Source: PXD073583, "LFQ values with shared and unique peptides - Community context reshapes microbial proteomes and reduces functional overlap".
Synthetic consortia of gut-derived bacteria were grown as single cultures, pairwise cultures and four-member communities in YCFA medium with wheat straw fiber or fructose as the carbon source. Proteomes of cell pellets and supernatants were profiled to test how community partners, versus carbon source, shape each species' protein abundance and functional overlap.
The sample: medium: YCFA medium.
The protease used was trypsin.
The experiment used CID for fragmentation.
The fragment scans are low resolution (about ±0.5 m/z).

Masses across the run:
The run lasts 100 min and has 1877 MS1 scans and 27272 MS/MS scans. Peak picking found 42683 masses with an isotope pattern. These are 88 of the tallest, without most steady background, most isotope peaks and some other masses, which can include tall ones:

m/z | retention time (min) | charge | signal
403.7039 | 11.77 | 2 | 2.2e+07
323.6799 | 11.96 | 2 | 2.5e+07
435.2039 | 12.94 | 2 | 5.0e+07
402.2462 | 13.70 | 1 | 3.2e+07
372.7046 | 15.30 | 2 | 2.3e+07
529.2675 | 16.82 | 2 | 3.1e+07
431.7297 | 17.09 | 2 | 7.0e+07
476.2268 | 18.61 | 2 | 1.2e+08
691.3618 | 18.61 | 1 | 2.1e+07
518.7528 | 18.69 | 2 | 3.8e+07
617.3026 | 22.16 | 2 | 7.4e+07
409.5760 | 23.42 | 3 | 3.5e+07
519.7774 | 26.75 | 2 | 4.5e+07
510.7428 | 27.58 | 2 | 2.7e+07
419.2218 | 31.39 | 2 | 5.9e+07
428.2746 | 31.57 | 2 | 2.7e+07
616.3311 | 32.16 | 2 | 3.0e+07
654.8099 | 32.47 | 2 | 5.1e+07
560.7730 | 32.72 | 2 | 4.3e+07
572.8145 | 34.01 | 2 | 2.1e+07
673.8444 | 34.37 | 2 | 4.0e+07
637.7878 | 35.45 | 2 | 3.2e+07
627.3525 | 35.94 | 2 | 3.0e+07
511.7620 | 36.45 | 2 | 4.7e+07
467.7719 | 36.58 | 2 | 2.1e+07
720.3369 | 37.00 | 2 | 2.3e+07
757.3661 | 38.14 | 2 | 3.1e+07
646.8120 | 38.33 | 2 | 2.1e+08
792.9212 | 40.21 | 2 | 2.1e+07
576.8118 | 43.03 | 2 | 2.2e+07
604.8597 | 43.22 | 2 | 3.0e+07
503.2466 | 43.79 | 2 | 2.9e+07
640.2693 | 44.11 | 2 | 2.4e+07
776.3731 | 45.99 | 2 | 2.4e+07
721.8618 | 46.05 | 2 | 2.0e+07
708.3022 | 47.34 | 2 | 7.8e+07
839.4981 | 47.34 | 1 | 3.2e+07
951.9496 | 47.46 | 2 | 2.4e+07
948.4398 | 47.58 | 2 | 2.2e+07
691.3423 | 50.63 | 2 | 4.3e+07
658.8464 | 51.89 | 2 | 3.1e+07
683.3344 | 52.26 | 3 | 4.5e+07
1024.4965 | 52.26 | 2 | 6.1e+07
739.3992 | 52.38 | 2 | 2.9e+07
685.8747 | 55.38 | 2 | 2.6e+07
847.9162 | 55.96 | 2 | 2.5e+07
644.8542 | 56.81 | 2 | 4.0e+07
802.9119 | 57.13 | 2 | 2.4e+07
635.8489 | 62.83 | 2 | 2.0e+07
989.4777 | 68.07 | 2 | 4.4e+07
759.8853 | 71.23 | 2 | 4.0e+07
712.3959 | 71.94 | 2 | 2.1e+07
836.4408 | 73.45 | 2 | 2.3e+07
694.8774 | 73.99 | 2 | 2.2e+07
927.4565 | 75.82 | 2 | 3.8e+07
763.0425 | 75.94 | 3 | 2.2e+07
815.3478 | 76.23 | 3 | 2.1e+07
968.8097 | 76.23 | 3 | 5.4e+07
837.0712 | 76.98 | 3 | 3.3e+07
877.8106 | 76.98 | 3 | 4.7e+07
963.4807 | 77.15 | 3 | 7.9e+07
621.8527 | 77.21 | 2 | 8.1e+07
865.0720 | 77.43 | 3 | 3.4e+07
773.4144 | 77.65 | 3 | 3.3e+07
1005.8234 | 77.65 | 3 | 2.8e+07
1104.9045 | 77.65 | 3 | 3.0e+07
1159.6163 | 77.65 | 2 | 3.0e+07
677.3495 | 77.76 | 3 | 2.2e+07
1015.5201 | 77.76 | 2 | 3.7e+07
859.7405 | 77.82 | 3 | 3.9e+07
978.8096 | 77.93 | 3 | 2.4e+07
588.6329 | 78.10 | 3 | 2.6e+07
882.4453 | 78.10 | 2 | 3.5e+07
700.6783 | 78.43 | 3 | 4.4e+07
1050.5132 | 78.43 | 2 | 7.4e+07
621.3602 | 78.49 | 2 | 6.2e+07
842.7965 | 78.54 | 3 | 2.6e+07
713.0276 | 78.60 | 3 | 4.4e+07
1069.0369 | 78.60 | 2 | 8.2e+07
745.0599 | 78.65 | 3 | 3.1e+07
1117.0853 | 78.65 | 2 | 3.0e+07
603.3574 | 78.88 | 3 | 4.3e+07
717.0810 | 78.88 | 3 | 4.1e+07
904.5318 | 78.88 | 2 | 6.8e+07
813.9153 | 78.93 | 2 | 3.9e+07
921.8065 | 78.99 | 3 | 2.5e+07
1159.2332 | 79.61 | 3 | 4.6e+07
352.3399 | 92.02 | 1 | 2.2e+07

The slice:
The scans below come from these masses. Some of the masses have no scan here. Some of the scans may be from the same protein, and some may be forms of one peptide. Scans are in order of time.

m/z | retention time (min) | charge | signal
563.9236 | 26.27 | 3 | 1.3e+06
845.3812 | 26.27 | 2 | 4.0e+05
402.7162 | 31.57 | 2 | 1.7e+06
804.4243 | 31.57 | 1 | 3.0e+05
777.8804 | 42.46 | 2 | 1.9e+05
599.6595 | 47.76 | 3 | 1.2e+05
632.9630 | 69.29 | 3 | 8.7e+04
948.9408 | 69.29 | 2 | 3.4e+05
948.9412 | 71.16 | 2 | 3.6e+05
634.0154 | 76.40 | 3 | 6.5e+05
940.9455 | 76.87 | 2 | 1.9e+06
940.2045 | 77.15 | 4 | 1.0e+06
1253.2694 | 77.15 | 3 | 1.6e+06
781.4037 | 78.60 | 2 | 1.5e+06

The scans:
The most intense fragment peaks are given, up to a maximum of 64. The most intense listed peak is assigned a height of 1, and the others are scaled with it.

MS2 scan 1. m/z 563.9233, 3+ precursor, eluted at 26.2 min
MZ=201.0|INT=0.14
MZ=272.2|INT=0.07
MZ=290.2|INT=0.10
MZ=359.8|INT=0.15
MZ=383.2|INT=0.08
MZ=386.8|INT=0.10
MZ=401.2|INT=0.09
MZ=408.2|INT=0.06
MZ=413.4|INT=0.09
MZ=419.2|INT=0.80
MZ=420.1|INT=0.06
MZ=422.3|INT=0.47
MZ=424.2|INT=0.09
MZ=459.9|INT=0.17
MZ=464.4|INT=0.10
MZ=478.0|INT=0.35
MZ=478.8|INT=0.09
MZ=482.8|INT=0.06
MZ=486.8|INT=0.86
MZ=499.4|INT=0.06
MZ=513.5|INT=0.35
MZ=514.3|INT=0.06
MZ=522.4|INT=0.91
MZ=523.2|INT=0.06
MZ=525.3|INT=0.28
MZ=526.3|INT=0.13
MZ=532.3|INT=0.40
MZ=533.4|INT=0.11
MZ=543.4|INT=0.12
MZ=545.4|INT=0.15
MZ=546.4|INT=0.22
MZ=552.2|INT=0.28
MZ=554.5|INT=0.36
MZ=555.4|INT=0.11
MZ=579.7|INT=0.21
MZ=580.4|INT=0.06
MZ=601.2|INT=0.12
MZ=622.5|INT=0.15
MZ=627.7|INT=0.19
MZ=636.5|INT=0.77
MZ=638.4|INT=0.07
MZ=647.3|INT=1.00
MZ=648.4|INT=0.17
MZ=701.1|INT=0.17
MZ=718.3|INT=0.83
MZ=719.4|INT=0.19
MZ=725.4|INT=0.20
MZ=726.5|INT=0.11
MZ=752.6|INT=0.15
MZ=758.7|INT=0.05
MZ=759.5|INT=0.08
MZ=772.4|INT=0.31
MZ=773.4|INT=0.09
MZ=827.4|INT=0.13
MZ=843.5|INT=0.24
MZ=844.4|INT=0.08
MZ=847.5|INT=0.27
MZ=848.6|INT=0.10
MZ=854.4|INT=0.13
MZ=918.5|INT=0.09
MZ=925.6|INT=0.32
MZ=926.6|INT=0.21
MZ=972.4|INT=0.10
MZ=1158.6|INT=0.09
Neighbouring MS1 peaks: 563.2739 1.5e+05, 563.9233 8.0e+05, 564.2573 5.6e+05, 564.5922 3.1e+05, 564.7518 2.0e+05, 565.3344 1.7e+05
Hits:
#1 KSETDPNAEADIEDR (99%)
Source protein: Phosphoglucomutase (SAMN02745229_01555, A0A1M5YL40, Butyrivibrio fibrisolvens)
Labelled peaks: 290.2: y2 +DR; 419.2: y3 +E; 532.3: y4 +I; 647.3: y5 +D; 718.3: y6 +A; 359.8: y6^2; 847.5: y7 +E; 424.2: y7^2; 918.5: y8 +A; 459.9: y8^2; 772.4: b7; 386.8: b7^2; 843.5: b8 +A; 422.3: b8^2; 972.4: b9 +E; 486.8: b9^2; 522.4: b10^2 +A; 1158.6: b11 +D; 579.7: b11^2; 636.5: b12^2 +I; 701.1: b13^2 +E; 758.7: b14^2 +D; 272.2: y2-18; 401.2: y3-18; 543.4: b5-18; 413.4: b8-18^2; 513.5: b10-18^2; 420.1: y3 iso1; 533.4: y4 iso1; 648.4: y5 iso1; 719.4: y6 iso1; 773.4: b7 iso1; 844.4: b8 iso1; 848.6: y7 iso1

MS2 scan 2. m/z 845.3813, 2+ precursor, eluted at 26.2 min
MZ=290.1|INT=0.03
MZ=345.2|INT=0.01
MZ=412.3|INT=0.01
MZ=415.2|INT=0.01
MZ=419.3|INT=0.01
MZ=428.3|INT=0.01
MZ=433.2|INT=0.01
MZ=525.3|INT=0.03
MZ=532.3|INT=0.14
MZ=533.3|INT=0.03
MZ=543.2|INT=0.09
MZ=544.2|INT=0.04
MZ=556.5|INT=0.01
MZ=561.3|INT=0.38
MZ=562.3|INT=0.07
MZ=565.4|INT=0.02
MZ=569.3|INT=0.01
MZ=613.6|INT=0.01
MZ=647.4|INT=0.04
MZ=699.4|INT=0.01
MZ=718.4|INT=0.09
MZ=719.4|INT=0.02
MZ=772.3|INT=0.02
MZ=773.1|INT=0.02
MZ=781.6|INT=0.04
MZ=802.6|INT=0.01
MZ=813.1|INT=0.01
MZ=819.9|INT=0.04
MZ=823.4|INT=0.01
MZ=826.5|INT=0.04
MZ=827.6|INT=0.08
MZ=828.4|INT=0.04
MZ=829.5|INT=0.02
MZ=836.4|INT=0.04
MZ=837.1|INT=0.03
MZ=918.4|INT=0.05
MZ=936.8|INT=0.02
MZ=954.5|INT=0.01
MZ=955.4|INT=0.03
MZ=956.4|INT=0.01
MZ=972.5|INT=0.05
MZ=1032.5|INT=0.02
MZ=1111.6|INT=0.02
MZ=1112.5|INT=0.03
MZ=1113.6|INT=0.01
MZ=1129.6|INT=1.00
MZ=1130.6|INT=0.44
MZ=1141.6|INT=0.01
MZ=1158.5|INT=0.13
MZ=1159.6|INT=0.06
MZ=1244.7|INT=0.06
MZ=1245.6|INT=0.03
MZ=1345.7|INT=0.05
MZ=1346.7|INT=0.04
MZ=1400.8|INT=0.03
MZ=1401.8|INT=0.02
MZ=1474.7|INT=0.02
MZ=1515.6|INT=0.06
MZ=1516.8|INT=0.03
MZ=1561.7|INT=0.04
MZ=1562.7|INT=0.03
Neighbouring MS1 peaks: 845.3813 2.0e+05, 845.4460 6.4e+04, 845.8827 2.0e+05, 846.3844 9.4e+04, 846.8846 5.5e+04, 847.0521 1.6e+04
The same neutral mass as scan 1, in a different charge state and at about the same time. Recurring here: scan 1's b9, b11, y2, y4, y5, y6 and y8.
Hits:
#1 KSETDPNAEADIEDR (99%)
Source protein: Phosphoglucomutase (SAMN02745229_01555, A0A1M5YL40, Butyrivibrio fibrisolvens)
Labelled peaks: 290.1: y2 +DR; 532.3: y4 +IE; 647.4: y5 +D; 718.4: y6 +A; 918.4: y8 +AE; 1129.6: y10 +PN; 565.4: y10^2; 1244.7: y11 +D; 1345.7: y12 +T; 1474.7: y13 +E; 1561.7: y14 +S; 781.6: y14^2; 345.2: b3 +KSE; 561.3: b5 +TD; 972.5: b9; 1158.5: b11 +AD; 1400.8: b13 +IE; 1515.6: b14 +D; 1112.5: y10-17; 428.3: b4-18; 543.2: b5-18; 826.5: b8-17; 954.5: b9-18; 955.4: b9-17; 836.4: parent-18^2; 562.3: b5 iso1; 719.4: y6 iso1; 956.4: b9-17 iso1; 1113.6: y10-17 iso1; 1130.6: y10 iso1; 1159.6: b11 iso1; 1245.6: y11 iso1; 1346.7: y12 iso1; 1401.8: b13 iso1; 1516.8: b14 iso1; 1562.7: y14 iso1

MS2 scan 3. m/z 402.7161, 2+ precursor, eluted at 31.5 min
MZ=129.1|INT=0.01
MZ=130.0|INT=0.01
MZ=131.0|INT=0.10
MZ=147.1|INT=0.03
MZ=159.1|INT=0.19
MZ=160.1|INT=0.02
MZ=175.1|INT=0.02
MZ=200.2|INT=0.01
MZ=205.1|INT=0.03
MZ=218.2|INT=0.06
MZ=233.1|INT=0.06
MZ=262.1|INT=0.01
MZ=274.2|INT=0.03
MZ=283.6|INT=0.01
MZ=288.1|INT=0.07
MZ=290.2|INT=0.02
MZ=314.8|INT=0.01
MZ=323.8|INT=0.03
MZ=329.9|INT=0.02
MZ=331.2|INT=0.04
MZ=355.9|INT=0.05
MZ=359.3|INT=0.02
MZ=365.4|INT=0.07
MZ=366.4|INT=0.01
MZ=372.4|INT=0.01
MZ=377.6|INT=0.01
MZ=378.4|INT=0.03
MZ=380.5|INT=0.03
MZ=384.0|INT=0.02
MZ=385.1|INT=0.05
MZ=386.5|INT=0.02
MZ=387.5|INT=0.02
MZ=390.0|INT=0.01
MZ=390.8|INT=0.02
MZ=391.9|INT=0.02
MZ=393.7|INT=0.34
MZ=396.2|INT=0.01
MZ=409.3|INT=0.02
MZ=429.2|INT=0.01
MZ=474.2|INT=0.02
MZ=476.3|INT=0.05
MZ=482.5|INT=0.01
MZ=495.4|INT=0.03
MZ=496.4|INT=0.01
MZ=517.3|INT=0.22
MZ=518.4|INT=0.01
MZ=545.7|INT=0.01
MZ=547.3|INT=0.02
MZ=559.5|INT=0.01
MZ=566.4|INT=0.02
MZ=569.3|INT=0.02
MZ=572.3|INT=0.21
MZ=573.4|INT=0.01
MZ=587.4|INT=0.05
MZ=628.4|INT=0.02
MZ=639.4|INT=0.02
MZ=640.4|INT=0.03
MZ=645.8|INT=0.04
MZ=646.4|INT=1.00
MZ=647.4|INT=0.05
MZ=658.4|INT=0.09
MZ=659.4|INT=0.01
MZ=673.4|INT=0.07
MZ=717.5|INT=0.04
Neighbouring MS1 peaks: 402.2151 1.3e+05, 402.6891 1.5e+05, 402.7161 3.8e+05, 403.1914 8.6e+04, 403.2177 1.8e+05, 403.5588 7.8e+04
Hits:
#1 SAEWLAK (99%)
Source protein: Phosphoglucomutase (SAMN02745229_01555, A0A1M5YL40, Butyrivibrio fibrisolvens)
Labelled peaks: 147.1: y1 +K; 218.2: y2 +A; 331.2: y3 +L; 517.3: y4 +W; 646.4: y5 +E; 717.5: y6 +A; 288.1: b3 +SAE; 474.2: b4 +W; 587.4: b5 +L; 658.4: b6 +A; 628.4: y5-18; 131.0: a2; 393.7: parent-18^2; 518.4: y4 iso1; 647.4: y5 iso1; 659.4: b6 iso1

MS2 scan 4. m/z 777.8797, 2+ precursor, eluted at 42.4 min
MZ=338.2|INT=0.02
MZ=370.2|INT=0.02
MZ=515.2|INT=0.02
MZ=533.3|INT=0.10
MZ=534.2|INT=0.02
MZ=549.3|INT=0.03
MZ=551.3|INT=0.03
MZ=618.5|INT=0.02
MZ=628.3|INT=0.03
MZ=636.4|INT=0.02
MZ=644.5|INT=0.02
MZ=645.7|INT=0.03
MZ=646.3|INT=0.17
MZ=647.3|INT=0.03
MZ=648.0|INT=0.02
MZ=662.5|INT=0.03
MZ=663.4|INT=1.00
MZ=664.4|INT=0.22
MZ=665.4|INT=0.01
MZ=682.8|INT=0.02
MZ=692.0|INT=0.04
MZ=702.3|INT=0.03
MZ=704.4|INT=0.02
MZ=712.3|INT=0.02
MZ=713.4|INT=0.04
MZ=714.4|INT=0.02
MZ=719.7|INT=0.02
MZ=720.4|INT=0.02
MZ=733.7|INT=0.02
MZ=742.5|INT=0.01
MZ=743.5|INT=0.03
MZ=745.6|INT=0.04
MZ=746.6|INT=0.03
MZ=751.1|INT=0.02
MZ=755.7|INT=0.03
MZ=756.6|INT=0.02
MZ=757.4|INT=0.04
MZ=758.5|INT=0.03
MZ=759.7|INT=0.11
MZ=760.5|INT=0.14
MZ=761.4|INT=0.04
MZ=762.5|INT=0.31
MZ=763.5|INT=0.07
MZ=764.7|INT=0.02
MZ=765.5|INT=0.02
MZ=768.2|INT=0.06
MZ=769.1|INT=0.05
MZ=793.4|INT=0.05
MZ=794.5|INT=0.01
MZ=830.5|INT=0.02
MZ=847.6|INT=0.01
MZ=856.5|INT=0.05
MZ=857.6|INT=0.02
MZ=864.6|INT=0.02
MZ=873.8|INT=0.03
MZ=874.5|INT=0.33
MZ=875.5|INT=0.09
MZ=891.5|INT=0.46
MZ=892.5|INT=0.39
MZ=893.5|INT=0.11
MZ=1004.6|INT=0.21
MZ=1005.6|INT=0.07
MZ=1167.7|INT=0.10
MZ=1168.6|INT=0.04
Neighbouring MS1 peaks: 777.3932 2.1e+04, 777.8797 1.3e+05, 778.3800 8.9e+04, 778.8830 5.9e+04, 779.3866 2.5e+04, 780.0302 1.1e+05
Hits:
#1 ATGGTYIEVPNNYR (99%)
Source protein: Uncharacterized protein (SAMN02745229_01894, A0A1M5Z1Y1, Butyrivibrio fibrisolvens)
Labelled peaks: 338.2: y2 +YR; 663.4: y5 +PNN; 762.5: y6 +V; 891.5: y7 +E; 1004.6: y8 +I; 1167.7: y9 +Y; 692.0: y12^2 +GGT; 551.3: b6; 793.4: b8 +IE; 549.3: y4-17; 533.3: b6-18; 646.3: b7-18 or y5-17; 874.5: b9-18 or y7-17; 534.2: b6-18 iso1; 763.5: y6 iso1; 794.5: b8 iso1; 1005.6: y8 iso1; 1168.6: y9 iso1

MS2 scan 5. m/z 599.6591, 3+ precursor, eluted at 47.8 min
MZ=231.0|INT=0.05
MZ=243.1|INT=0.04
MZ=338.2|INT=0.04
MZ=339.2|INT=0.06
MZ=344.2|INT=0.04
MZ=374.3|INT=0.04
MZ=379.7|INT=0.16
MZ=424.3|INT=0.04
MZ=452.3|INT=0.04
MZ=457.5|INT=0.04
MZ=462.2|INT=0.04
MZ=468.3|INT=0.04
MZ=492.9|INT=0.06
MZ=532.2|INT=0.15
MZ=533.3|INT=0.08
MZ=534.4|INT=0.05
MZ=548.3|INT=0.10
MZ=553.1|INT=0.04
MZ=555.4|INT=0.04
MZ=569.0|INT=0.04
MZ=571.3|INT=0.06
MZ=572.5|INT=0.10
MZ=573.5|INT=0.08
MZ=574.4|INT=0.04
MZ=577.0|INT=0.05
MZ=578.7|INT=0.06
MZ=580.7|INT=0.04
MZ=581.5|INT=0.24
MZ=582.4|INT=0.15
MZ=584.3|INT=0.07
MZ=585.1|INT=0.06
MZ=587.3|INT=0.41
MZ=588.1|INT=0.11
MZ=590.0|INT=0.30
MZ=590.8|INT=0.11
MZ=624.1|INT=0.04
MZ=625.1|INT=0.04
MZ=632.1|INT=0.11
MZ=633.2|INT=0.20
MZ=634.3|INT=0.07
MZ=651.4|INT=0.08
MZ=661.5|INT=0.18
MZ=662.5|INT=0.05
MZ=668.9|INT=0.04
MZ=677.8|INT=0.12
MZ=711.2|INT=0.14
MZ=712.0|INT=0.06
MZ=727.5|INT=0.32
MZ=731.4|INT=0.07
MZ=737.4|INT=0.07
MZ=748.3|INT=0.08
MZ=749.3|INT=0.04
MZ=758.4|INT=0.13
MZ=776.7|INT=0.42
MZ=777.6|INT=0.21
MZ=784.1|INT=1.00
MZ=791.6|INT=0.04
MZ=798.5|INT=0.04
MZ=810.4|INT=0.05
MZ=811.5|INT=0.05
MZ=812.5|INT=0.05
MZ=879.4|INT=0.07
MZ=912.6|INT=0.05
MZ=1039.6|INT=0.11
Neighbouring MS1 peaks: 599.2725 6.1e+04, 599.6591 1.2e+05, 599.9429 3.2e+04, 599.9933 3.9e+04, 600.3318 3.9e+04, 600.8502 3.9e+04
Hits:
#1 TELVEKPELPLSGAADK (99%)
Source protein: AAA+ ATPase domain-containing protein (SAMN02745229_03648, A0A1M6E3N7, Butyrivibrio fibrisolvens)
Labelled peaks: 548.3: y6; 661.5: y7 +L; 758.4: y8 +P; 379.7: y8^2; 677.8: y13^2; 727.5: y14^2 +V; 784.1: y15^2 +L; 344.2: b3 +TEL; 572.5: b5 +VE; 1039.6: b9; 569.0: b10^2 +P; 662.5: y7 iso1

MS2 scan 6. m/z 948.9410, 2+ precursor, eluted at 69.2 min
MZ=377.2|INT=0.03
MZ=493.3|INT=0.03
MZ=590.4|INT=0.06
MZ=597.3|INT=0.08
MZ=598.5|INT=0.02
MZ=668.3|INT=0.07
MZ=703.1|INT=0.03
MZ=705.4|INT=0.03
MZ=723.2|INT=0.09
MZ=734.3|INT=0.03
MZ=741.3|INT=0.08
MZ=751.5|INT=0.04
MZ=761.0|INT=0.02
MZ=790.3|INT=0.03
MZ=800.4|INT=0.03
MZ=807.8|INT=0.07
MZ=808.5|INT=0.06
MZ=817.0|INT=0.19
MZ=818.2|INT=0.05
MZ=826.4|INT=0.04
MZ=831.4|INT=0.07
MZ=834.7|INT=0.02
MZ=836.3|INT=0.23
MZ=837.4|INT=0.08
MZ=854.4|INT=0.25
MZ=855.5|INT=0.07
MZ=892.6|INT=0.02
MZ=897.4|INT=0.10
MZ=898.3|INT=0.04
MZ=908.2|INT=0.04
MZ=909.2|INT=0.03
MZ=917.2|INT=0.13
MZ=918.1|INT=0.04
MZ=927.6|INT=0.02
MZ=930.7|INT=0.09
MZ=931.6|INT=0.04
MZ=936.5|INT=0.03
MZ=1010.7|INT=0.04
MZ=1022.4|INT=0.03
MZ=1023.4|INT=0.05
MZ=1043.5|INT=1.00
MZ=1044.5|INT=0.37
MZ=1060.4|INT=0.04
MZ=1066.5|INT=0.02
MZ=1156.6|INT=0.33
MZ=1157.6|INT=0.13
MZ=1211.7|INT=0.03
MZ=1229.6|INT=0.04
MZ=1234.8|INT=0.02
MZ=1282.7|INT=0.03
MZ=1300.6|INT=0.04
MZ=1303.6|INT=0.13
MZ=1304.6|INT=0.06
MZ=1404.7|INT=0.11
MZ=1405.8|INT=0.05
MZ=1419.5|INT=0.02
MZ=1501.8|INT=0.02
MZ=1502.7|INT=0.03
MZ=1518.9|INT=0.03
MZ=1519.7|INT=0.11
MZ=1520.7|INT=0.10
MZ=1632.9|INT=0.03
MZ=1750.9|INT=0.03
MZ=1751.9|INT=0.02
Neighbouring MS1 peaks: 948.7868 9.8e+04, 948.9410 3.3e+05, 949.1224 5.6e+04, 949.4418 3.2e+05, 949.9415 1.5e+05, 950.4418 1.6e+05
Hits:
#1 TYLDTM[+15.9949]LPDYAGYMVK (99%)
Source protein: Oligopeptide transport system substrate-binding protein (SAMN02745229_00303, A0A1M5QH46, Butyrivibrio fibrisolvens)
Labelled peaks: 377.2: y3 +MVK; 597.3: y5 +GY; 668.3: y6 +A; 831.4: y7 +Y; 1043.5: y9 +PD; 1156.6: y10 +L; 1303.6: y11 +M[+15.9949]; 1404.7: y12 +T; 1519.7: y13 +D; 1632.9: y14 +L; 817.0: y14^2; 493.3: b4; 741.3: b6 +TM[+15.9949]; 854.4: b7 +L; 1066.5: b9 +PD; 1229.6: b10 +Y; 1300.6: b11 +A; 1520.7: b13 +GY; 1501.8: y13-18; 723.2: b6-18; 836.3: b7-18; 1211.7: b10-18; 826.4: a7; 598.5: y5 iso1; 855.5: b7 iso1; 1044.5: y9 iso1; 1157.6: y10 iso1; 1304.6: y11 iso1; 1405.8: y12 iso1

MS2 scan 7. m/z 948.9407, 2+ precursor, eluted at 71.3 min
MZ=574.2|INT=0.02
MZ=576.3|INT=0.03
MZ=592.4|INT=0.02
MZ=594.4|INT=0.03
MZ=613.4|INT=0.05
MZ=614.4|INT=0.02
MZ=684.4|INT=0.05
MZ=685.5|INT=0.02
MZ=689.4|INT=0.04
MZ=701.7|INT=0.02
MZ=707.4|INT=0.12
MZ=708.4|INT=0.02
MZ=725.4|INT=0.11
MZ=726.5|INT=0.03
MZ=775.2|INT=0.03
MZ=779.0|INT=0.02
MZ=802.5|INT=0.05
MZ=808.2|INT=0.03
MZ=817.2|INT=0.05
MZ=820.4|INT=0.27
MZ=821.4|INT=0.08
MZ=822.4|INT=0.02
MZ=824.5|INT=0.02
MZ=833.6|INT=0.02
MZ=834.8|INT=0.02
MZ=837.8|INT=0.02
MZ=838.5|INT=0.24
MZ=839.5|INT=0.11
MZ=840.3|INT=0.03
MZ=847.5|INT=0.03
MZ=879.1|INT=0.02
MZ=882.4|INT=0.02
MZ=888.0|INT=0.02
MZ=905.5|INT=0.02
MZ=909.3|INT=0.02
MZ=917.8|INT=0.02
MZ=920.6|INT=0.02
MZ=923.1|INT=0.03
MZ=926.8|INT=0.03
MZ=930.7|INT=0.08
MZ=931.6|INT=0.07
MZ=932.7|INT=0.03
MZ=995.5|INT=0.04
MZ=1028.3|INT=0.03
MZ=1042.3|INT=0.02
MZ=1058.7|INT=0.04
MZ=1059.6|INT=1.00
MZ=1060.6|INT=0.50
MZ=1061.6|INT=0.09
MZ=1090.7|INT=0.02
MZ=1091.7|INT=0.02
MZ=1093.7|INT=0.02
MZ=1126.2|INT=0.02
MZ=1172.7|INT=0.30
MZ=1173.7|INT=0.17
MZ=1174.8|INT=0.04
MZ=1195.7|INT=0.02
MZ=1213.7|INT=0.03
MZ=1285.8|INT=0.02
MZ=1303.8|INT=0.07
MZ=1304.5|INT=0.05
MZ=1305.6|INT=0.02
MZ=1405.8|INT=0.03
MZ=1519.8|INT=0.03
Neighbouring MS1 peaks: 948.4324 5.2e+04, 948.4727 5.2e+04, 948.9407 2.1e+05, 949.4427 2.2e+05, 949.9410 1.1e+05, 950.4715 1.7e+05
Hits:
#1 TYLDTMLPDYAGYM[+15.9949]VK (99%)
Source protein: Oligopeptide transport system substrate-binding protein (SAMN02745229_00303, A0A1M5QH46, Butyrivibrio fibrisolvens)
Labelled peaks: 613.4: y5; 684.4: y6 +A; 847.5: y7 +Y; 1059.6: y9 +PD; 1172.7: y10 +L; 1303.8: y11 +M; 1519.8: y13 +DT; 594.4: b5; 725.4: b6 +M; 838.5: b7 +L; 1213.7: b10 +PDY; 576.3: b5-18; 707.4: b6-18; 820.4: b7-18; 1195.7: b10-18; 614.4: y5 iso1; 685.5: y6 iso1; 726.5: b6 iso1; 821.4: b7-18 iso1; 839.5: b7 iso1; 1060.6: y9 iso1; 1173.7: y10 iso1

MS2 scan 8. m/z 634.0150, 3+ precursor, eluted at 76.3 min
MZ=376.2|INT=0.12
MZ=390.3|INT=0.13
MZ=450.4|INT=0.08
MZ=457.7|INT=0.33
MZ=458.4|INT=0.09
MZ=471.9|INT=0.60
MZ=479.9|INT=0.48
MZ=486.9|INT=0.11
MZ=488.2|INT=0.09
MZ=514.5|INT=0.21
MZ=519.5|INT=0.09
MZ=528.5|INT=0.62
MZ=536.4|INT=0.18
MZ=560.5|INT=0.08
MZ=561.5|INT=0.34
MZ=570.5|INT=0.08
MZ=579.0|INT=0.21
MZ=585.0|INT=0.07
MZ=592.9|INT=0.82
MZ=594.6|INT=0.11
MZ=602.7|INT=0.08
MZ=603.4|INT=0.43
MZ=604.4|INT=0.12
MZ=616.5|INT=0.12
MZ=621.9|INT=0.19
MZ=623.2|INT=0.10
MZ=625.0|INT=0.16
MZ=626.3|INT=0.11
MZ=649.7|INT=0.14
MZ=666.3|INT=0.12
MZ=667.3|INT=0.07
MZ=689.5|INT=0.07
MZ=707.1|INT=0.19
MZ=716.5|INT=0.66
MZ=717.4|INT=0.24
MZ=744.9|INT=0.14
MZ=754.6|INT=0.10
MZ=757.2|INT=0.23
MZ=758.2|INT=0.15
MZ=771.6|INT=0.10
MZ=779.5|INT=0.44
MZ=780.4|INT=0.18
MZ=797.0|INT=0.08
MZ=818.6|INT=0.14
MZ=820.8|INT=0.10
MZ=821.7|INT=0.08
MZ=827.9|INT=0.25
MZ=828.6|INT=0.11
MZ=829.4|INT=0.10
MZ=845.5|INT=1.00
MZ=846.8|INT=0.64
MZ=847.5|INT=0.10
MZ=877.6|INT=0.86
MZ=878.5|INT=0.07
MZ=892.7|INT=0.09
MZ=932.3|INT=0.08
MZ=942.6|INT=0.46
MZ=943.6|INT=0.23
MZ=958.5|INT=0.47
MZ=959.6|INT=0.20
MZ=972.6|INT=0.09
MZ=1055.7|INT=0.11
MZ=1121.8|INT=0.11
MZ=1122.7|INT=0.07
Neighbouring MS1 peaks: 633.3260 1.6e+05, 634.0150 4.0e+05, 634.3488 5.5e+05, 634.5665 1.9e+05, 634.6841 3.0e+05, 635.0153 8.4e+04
Hits:
#1 LPKDDPLYIELDEIVK (99%)
Source protein: Phosphoglucomutase (SAMN02745229_01555, A0A1M5YL40, Butyrivibrio fibrisolvens)
Labelled peaks: 488.2: y4; 603.4: y5 +D; 716.5: y6 +L; 845.5: y7 +E; 958.5: y8 +I; 479.9: y8^2; 1121.8: y9 +Y; 561.5: y9^2; 779.5: b7; 390.3: b7^2; 942.6: b8 +Y; 471.9: b8^2; 1055.7: b9 +I; 528.5: b9^2; 592.9: b10^2 +E; 649.7: b11^2 +L; 707.1: b12^2 +D; 771.6: b13^2 +E; 877.6: b15^2 +IV; 666.3: b6 or y11^2; 604.4: y5 iso1; 717.4: y6 iso1; 780.4: b7 iso1; 943.6: b8 iso1; 959.6: y8 iso1; 1122.7: y9 iso1

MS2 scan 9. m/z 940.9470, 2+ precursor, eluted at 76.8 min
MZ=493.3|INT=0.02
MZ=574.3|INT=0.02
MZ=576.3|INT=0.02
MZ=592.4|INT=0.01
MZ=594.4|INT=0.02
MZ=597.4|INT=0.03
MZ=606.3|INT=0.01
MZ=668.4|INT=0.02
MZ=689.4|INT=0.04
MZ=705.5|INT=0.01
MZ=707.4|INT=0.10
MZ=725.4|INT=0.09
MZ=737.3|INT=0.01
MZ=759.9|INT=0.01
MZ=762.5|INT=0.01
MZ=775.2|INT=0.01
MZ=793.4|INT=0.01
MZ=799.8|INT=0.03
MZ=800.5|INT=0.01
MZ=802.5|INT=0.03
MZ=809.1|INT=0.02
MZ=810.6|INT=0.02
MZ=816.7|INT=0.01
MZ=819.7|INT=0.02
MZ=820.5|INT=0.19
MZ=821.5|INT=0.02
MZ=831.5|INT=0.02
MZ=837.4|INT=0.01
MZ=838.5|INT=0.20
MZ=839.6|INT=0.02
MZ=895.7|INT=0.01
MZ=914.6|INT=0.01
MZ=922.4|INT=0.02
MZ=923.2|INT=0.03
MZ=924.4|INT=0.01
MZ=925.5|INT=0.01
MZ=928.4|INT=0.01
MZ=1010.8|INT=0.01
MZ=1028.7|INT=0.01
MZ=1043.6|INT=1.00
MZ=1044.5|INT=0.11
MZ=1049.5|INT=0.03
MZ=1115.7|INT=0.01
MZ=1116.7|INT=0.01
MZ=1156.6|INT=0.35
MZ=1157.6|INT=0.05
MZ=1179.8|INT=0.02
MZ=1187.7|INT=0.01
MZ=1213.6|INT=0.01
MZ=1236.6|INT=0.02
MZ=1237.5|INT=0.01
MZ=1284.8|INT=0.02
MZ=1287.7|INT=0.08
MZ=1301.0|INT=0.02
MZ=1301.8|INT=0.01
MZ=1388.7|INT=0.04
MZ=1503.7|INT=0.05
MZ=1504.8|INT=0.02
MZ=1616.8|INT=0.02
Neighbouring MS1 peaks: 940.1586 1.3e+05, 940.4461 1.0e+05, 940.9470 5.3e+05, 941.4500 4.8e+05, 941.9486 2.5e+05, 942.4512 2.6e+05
Relative to scan 7, the neutral mass is about 15.99 Da lighter. The peaks in common include scan 7's b5, b6, b7 and b10. Shifted by that mass: scan 7's y5 to 597.4, y6 to 668.4, y7 to 831.5, y9 to 1043.6, y10 to 1156.6.
Hits:
#1 TYLDTMLPDYAGYMVK (99%)
Source protein: Oligopeptide transport system substrate-binding protein (SAMN02745229_00303, A0A1M5QH46, Butyrivibrio fibrisolvens)
Labelled peaks: 597.4: y5; 668.4: y6 +A; 831.5: y7 +Y; 1043.6: y9 +PD; 1156.6: y10 +L; 1287.7: y11 +M; 1388.7: y12 +T; 1503.7: y13 +D; 493.3: b4; 594.4: b5 +T; 725.4: b6 +M; 838.5: b7 +L; 1213.6: b10 +PDY; 707.4: b6-18; 820.5: b7-18; 810.6: a7; 821.5: b7-18 iso1; 839.6: b7 iso1; 1044.5: y9 iso1; 1157.6: y10 iso1

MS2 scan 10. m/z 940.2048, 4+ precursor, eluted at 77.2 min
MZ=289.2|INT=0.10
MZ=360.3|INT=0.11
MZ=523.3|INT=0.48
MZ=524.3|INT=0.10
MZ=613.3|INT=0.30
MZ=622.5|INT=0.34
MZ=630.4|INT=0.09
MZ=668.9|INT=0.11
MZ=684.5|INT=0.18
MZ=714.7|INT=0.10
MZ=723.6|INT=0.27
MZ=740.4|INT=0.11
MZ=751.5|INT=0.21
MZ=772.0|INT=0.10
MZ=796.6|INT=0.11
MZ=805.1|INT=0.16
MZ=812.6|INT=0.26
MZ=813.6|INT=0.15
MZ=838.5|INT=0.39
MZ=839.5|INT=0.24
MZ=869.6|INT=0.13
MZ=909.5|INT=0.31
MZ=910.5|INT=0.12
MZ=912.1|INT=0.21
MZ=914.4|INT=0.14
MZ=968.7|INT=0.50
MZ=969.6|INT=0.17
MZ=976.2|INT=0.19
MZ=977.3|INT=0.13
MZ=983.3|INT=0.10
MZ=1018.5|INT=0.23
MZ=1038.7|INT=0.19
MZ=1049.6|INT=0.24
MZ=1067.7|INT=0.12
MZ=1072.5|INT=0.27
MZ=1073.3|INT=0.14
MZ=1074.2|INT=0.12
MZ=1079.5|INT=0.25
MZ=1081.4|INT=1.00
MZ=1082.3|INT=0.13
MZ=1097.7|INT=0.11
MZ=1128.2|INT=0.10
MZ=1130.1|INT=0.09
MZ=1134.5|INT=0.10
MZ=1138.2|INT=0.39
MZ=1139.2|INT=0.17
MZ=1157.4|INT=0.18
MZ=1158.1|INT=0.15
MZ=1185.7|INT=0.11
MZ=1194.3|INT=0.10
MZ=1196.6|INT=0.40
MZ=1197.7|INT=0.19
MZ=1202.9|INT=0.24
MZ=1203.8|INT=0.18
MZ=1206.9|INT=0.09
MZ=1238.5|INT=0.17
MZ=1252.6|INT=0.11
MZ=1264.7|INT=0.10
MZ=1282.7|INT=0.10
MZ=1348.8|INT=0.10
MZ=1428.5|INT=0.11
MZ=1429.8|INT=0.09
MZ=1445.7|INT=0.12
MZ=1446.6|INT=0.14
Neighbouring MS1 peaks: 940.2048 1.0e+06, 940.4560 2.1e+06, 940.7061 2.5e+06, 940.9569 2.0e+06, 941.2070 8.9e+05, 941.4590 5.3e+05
Hits:
#1 AVEELAAQGVEVSAENPIQVDYPYFEASEVYANR (99%)
Source protein: Oligopeptide transport system substrate-binding protein (SAMN02745229_00303, A0A1M5QH46, Butyrivibrio fibrisolvens)
Labelled peaks: 289.2: y2 +NR; 360.3: y3 +A; 523.3: y4 +Y; 622.5: y5 +V; 751.5: y6 +E; 838.5: y7 +S; 909.5: y8 +A; 1038.7: y9 +E; 1185.7: y10 +F; 1348.8: y11 +Y; 1445.7: y12 +P; 723.6: y12^2; 805.1: y13^2 +Y; 912.1: y15^2 +VD; 976.2: y16^2 +Q; 1081.4: y18^2 +PI; 1138.2: y19^2 +N; 1202.9: y20^2 +E; 1238.5: y21^2 +A; 613.3: b6; 684.5: b7 +A; 812.6: b8 +Q; 869.6: b9 +G; 1097.7: b11 +VE; 1196.6: b12 +V; 1018.5: b20^2; 1157.4: b22^2 +DY; 968.7: b10 or b19^2; 524.3: y4 iso1; 813.6: b8 iso1; 839.5: y7 iso1; 910.5: y8 iso1; 1197.7: b12 iso1

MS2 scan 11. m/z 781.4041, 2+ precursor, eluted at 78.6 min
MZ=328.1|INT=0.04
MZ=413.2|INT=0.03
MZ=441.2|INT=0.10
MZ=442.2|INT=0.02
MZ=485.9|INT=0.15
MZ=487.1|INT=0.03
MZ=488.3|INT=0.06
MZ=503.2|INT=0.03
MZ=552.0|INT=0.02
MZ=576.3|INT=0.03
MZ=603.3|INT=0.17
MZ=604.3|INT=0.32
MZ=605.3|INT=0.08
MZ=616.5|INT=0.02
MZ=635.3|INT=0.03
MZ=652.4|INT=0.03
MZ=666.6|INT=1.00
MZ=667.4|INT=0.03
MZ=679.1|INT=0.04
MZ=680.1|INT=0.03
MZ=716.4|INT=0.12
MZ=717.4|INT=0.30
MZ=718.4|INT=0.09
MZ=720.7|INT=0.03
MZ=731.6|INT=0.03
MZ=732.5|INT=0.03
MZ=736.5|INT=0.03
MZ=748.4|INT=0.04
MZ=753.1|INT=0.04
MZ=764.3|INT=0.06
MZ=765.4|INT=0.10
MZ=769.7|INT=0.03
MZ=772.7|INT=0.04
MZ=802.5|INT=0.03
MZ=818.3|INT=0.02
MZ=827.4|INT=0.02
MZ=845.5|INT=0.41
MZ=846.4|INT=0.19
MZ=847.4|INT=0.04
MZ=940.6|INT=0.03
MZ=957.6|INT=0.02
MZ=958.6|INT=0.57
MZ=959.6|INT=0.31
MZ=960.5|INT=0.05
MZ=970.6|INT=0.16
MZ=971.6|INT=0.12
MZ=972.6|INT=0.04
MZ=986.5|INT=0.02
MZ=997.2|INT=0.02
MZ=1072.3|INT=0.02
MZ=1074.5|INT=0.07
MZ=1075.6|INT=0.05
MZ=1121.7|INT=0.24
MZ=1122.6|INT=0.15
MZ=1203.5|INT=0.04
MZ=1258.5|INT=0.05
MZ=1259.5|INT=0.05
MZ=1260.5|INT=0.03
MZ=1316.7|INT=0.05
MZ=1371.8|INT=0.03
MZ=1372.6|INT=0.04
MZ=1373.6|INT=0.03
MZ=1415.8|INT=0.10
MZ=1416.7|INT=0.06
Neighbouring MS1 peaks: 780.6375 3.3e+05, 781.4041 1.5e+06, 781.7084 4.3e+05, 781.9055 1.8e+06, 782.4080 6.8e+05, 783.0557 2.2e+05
Compared with scan 8, the neutral mass is about 338.23 Da lighter. The peaks in common include scan 8's y4, y5, y6, y7, y8 and y9. Shifted by that mass: that scan's b7 to 441.2 (b4 here), b8 to 604.3 (b5 here), b9 to 717.4 (b6 here).
Hits:
#1 DDPLYIELDEIVK (99%)
Source protein: Phosphoglucomutase (SAMN02745229_01555, A0A1M5YL40, Butyrivibrio fibrisolvens)
Labelled peaks: 488.3: y4; 603.3: y5 +D; 716.4: y6 +L; 845.5: y7 +E; 958.6: y8 +I; 1121.7: y9 +Y; 666.6: y11^2 +PL; 328.1: b3 +DDP; 441.2: b4 +L; 604.3: b5 +Y; 717.4: b6 +I; 846.4: b7 +E; 1074.5: b9 +LD; 1203.5: b10 +E; 1316.7: b11 +I; 1415.8: b12 +V; 827.4: y7-18; 940.6: y8-18; 413.2: a4; 576.3: a5; 442.2: b4 iso1; 605.3: b5 iso1; 718.4: b6 iso1; 847.4: b7 iso1; 1075.6: b9 iso1; 1122.6: y9 iso1; 1416.7: b12 iso1

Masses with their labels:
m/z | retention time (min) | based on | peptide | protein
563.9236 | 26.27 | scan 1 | KSETDPNAEADIEDR | Phosphoglucomutase (A0A1M5YL40)
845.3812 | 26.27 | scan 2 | KSETDPNAEADIEDR | Phosphoglucomutase (A0A1M5YL40)
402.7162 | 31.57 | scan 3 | SAEWLAK | Phosphoglucomutase (A0A1M5YL40)
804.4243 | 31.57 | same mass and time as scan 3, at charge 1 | SAEWLAK | Phosphoglucomutase (A0A1M5YL40)
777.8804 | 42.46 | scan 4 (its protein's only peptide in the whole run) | ATGGTYIEVPNNYR | Uncharacterized protein (A0A1M5Z1Y1) (rests on one peptide)
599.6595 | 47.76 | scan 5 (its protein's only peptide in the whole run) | TELVEKPELPLSGAADK | AAA+ ATPase domain-containing protein (A0A1M6E3N7) (rests on one peptide)
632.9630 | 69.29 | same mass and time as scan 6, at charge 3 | TYLDTM[+15.9949]LPDYAGYMVK | Oligopeptide transport system substrate-binding protein (A0A1M5QH46)
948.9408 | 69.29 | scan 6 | TYLDTM[+15.9949]LPDYAGYMVK | Oligopeptide transport system substrate-binding protein (A0A1M5QH46)
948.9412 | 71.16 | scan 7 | TYLDTMLPDYAGYM[+15.9949]VK | Oligopeptide transport system substrate-binding protein (A0A1M5QH46)
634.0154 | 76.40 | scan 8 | LPKDDPLYIELDEIVK | Phosphoglucomutase (A0A1M5YL40)
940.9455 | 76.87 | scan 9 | TYLDTMLPDYAGYMVK | Oligopeptide transport system substrate-binding protein (A0A1M5QH46)
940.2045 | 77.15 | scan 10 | AVEELAAQGVEVSAENPIQVDYPYFEASEVYANR | Oligopeptide transport system substrate-binding protein (A0A1M5QH46)
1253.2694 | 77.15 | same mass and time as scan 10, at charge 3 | AVEELAAQGVEVSAENPIQVDYPYFEASEVYANR | Oligopeptide transport system substrate-binding protein (A0A1M5QH46)
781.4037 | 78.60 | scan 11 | DDPLYIELDEIVK | Phosphoglucomutase (A0A1M5YL40)

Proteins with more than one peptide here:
- Scans 1, 2, 3, 8 and 11: 4 peptides of Phosphoglucomutase (SAMN02745229_01555, A0A1M5YL40, Butyrivibrio fibrisolvens). These scans cover residues 7-44 of its 586 residues.
- Scans 6, 7, 9 and 10: 2 peptides of Oligopeptide transport system substrate-binding protein (SAMN02745229_00303, A0A1M5QH46, Butyrivibrio fibrisolvens). These scans cover residues 629-662 and 723-738 of its 743 residues.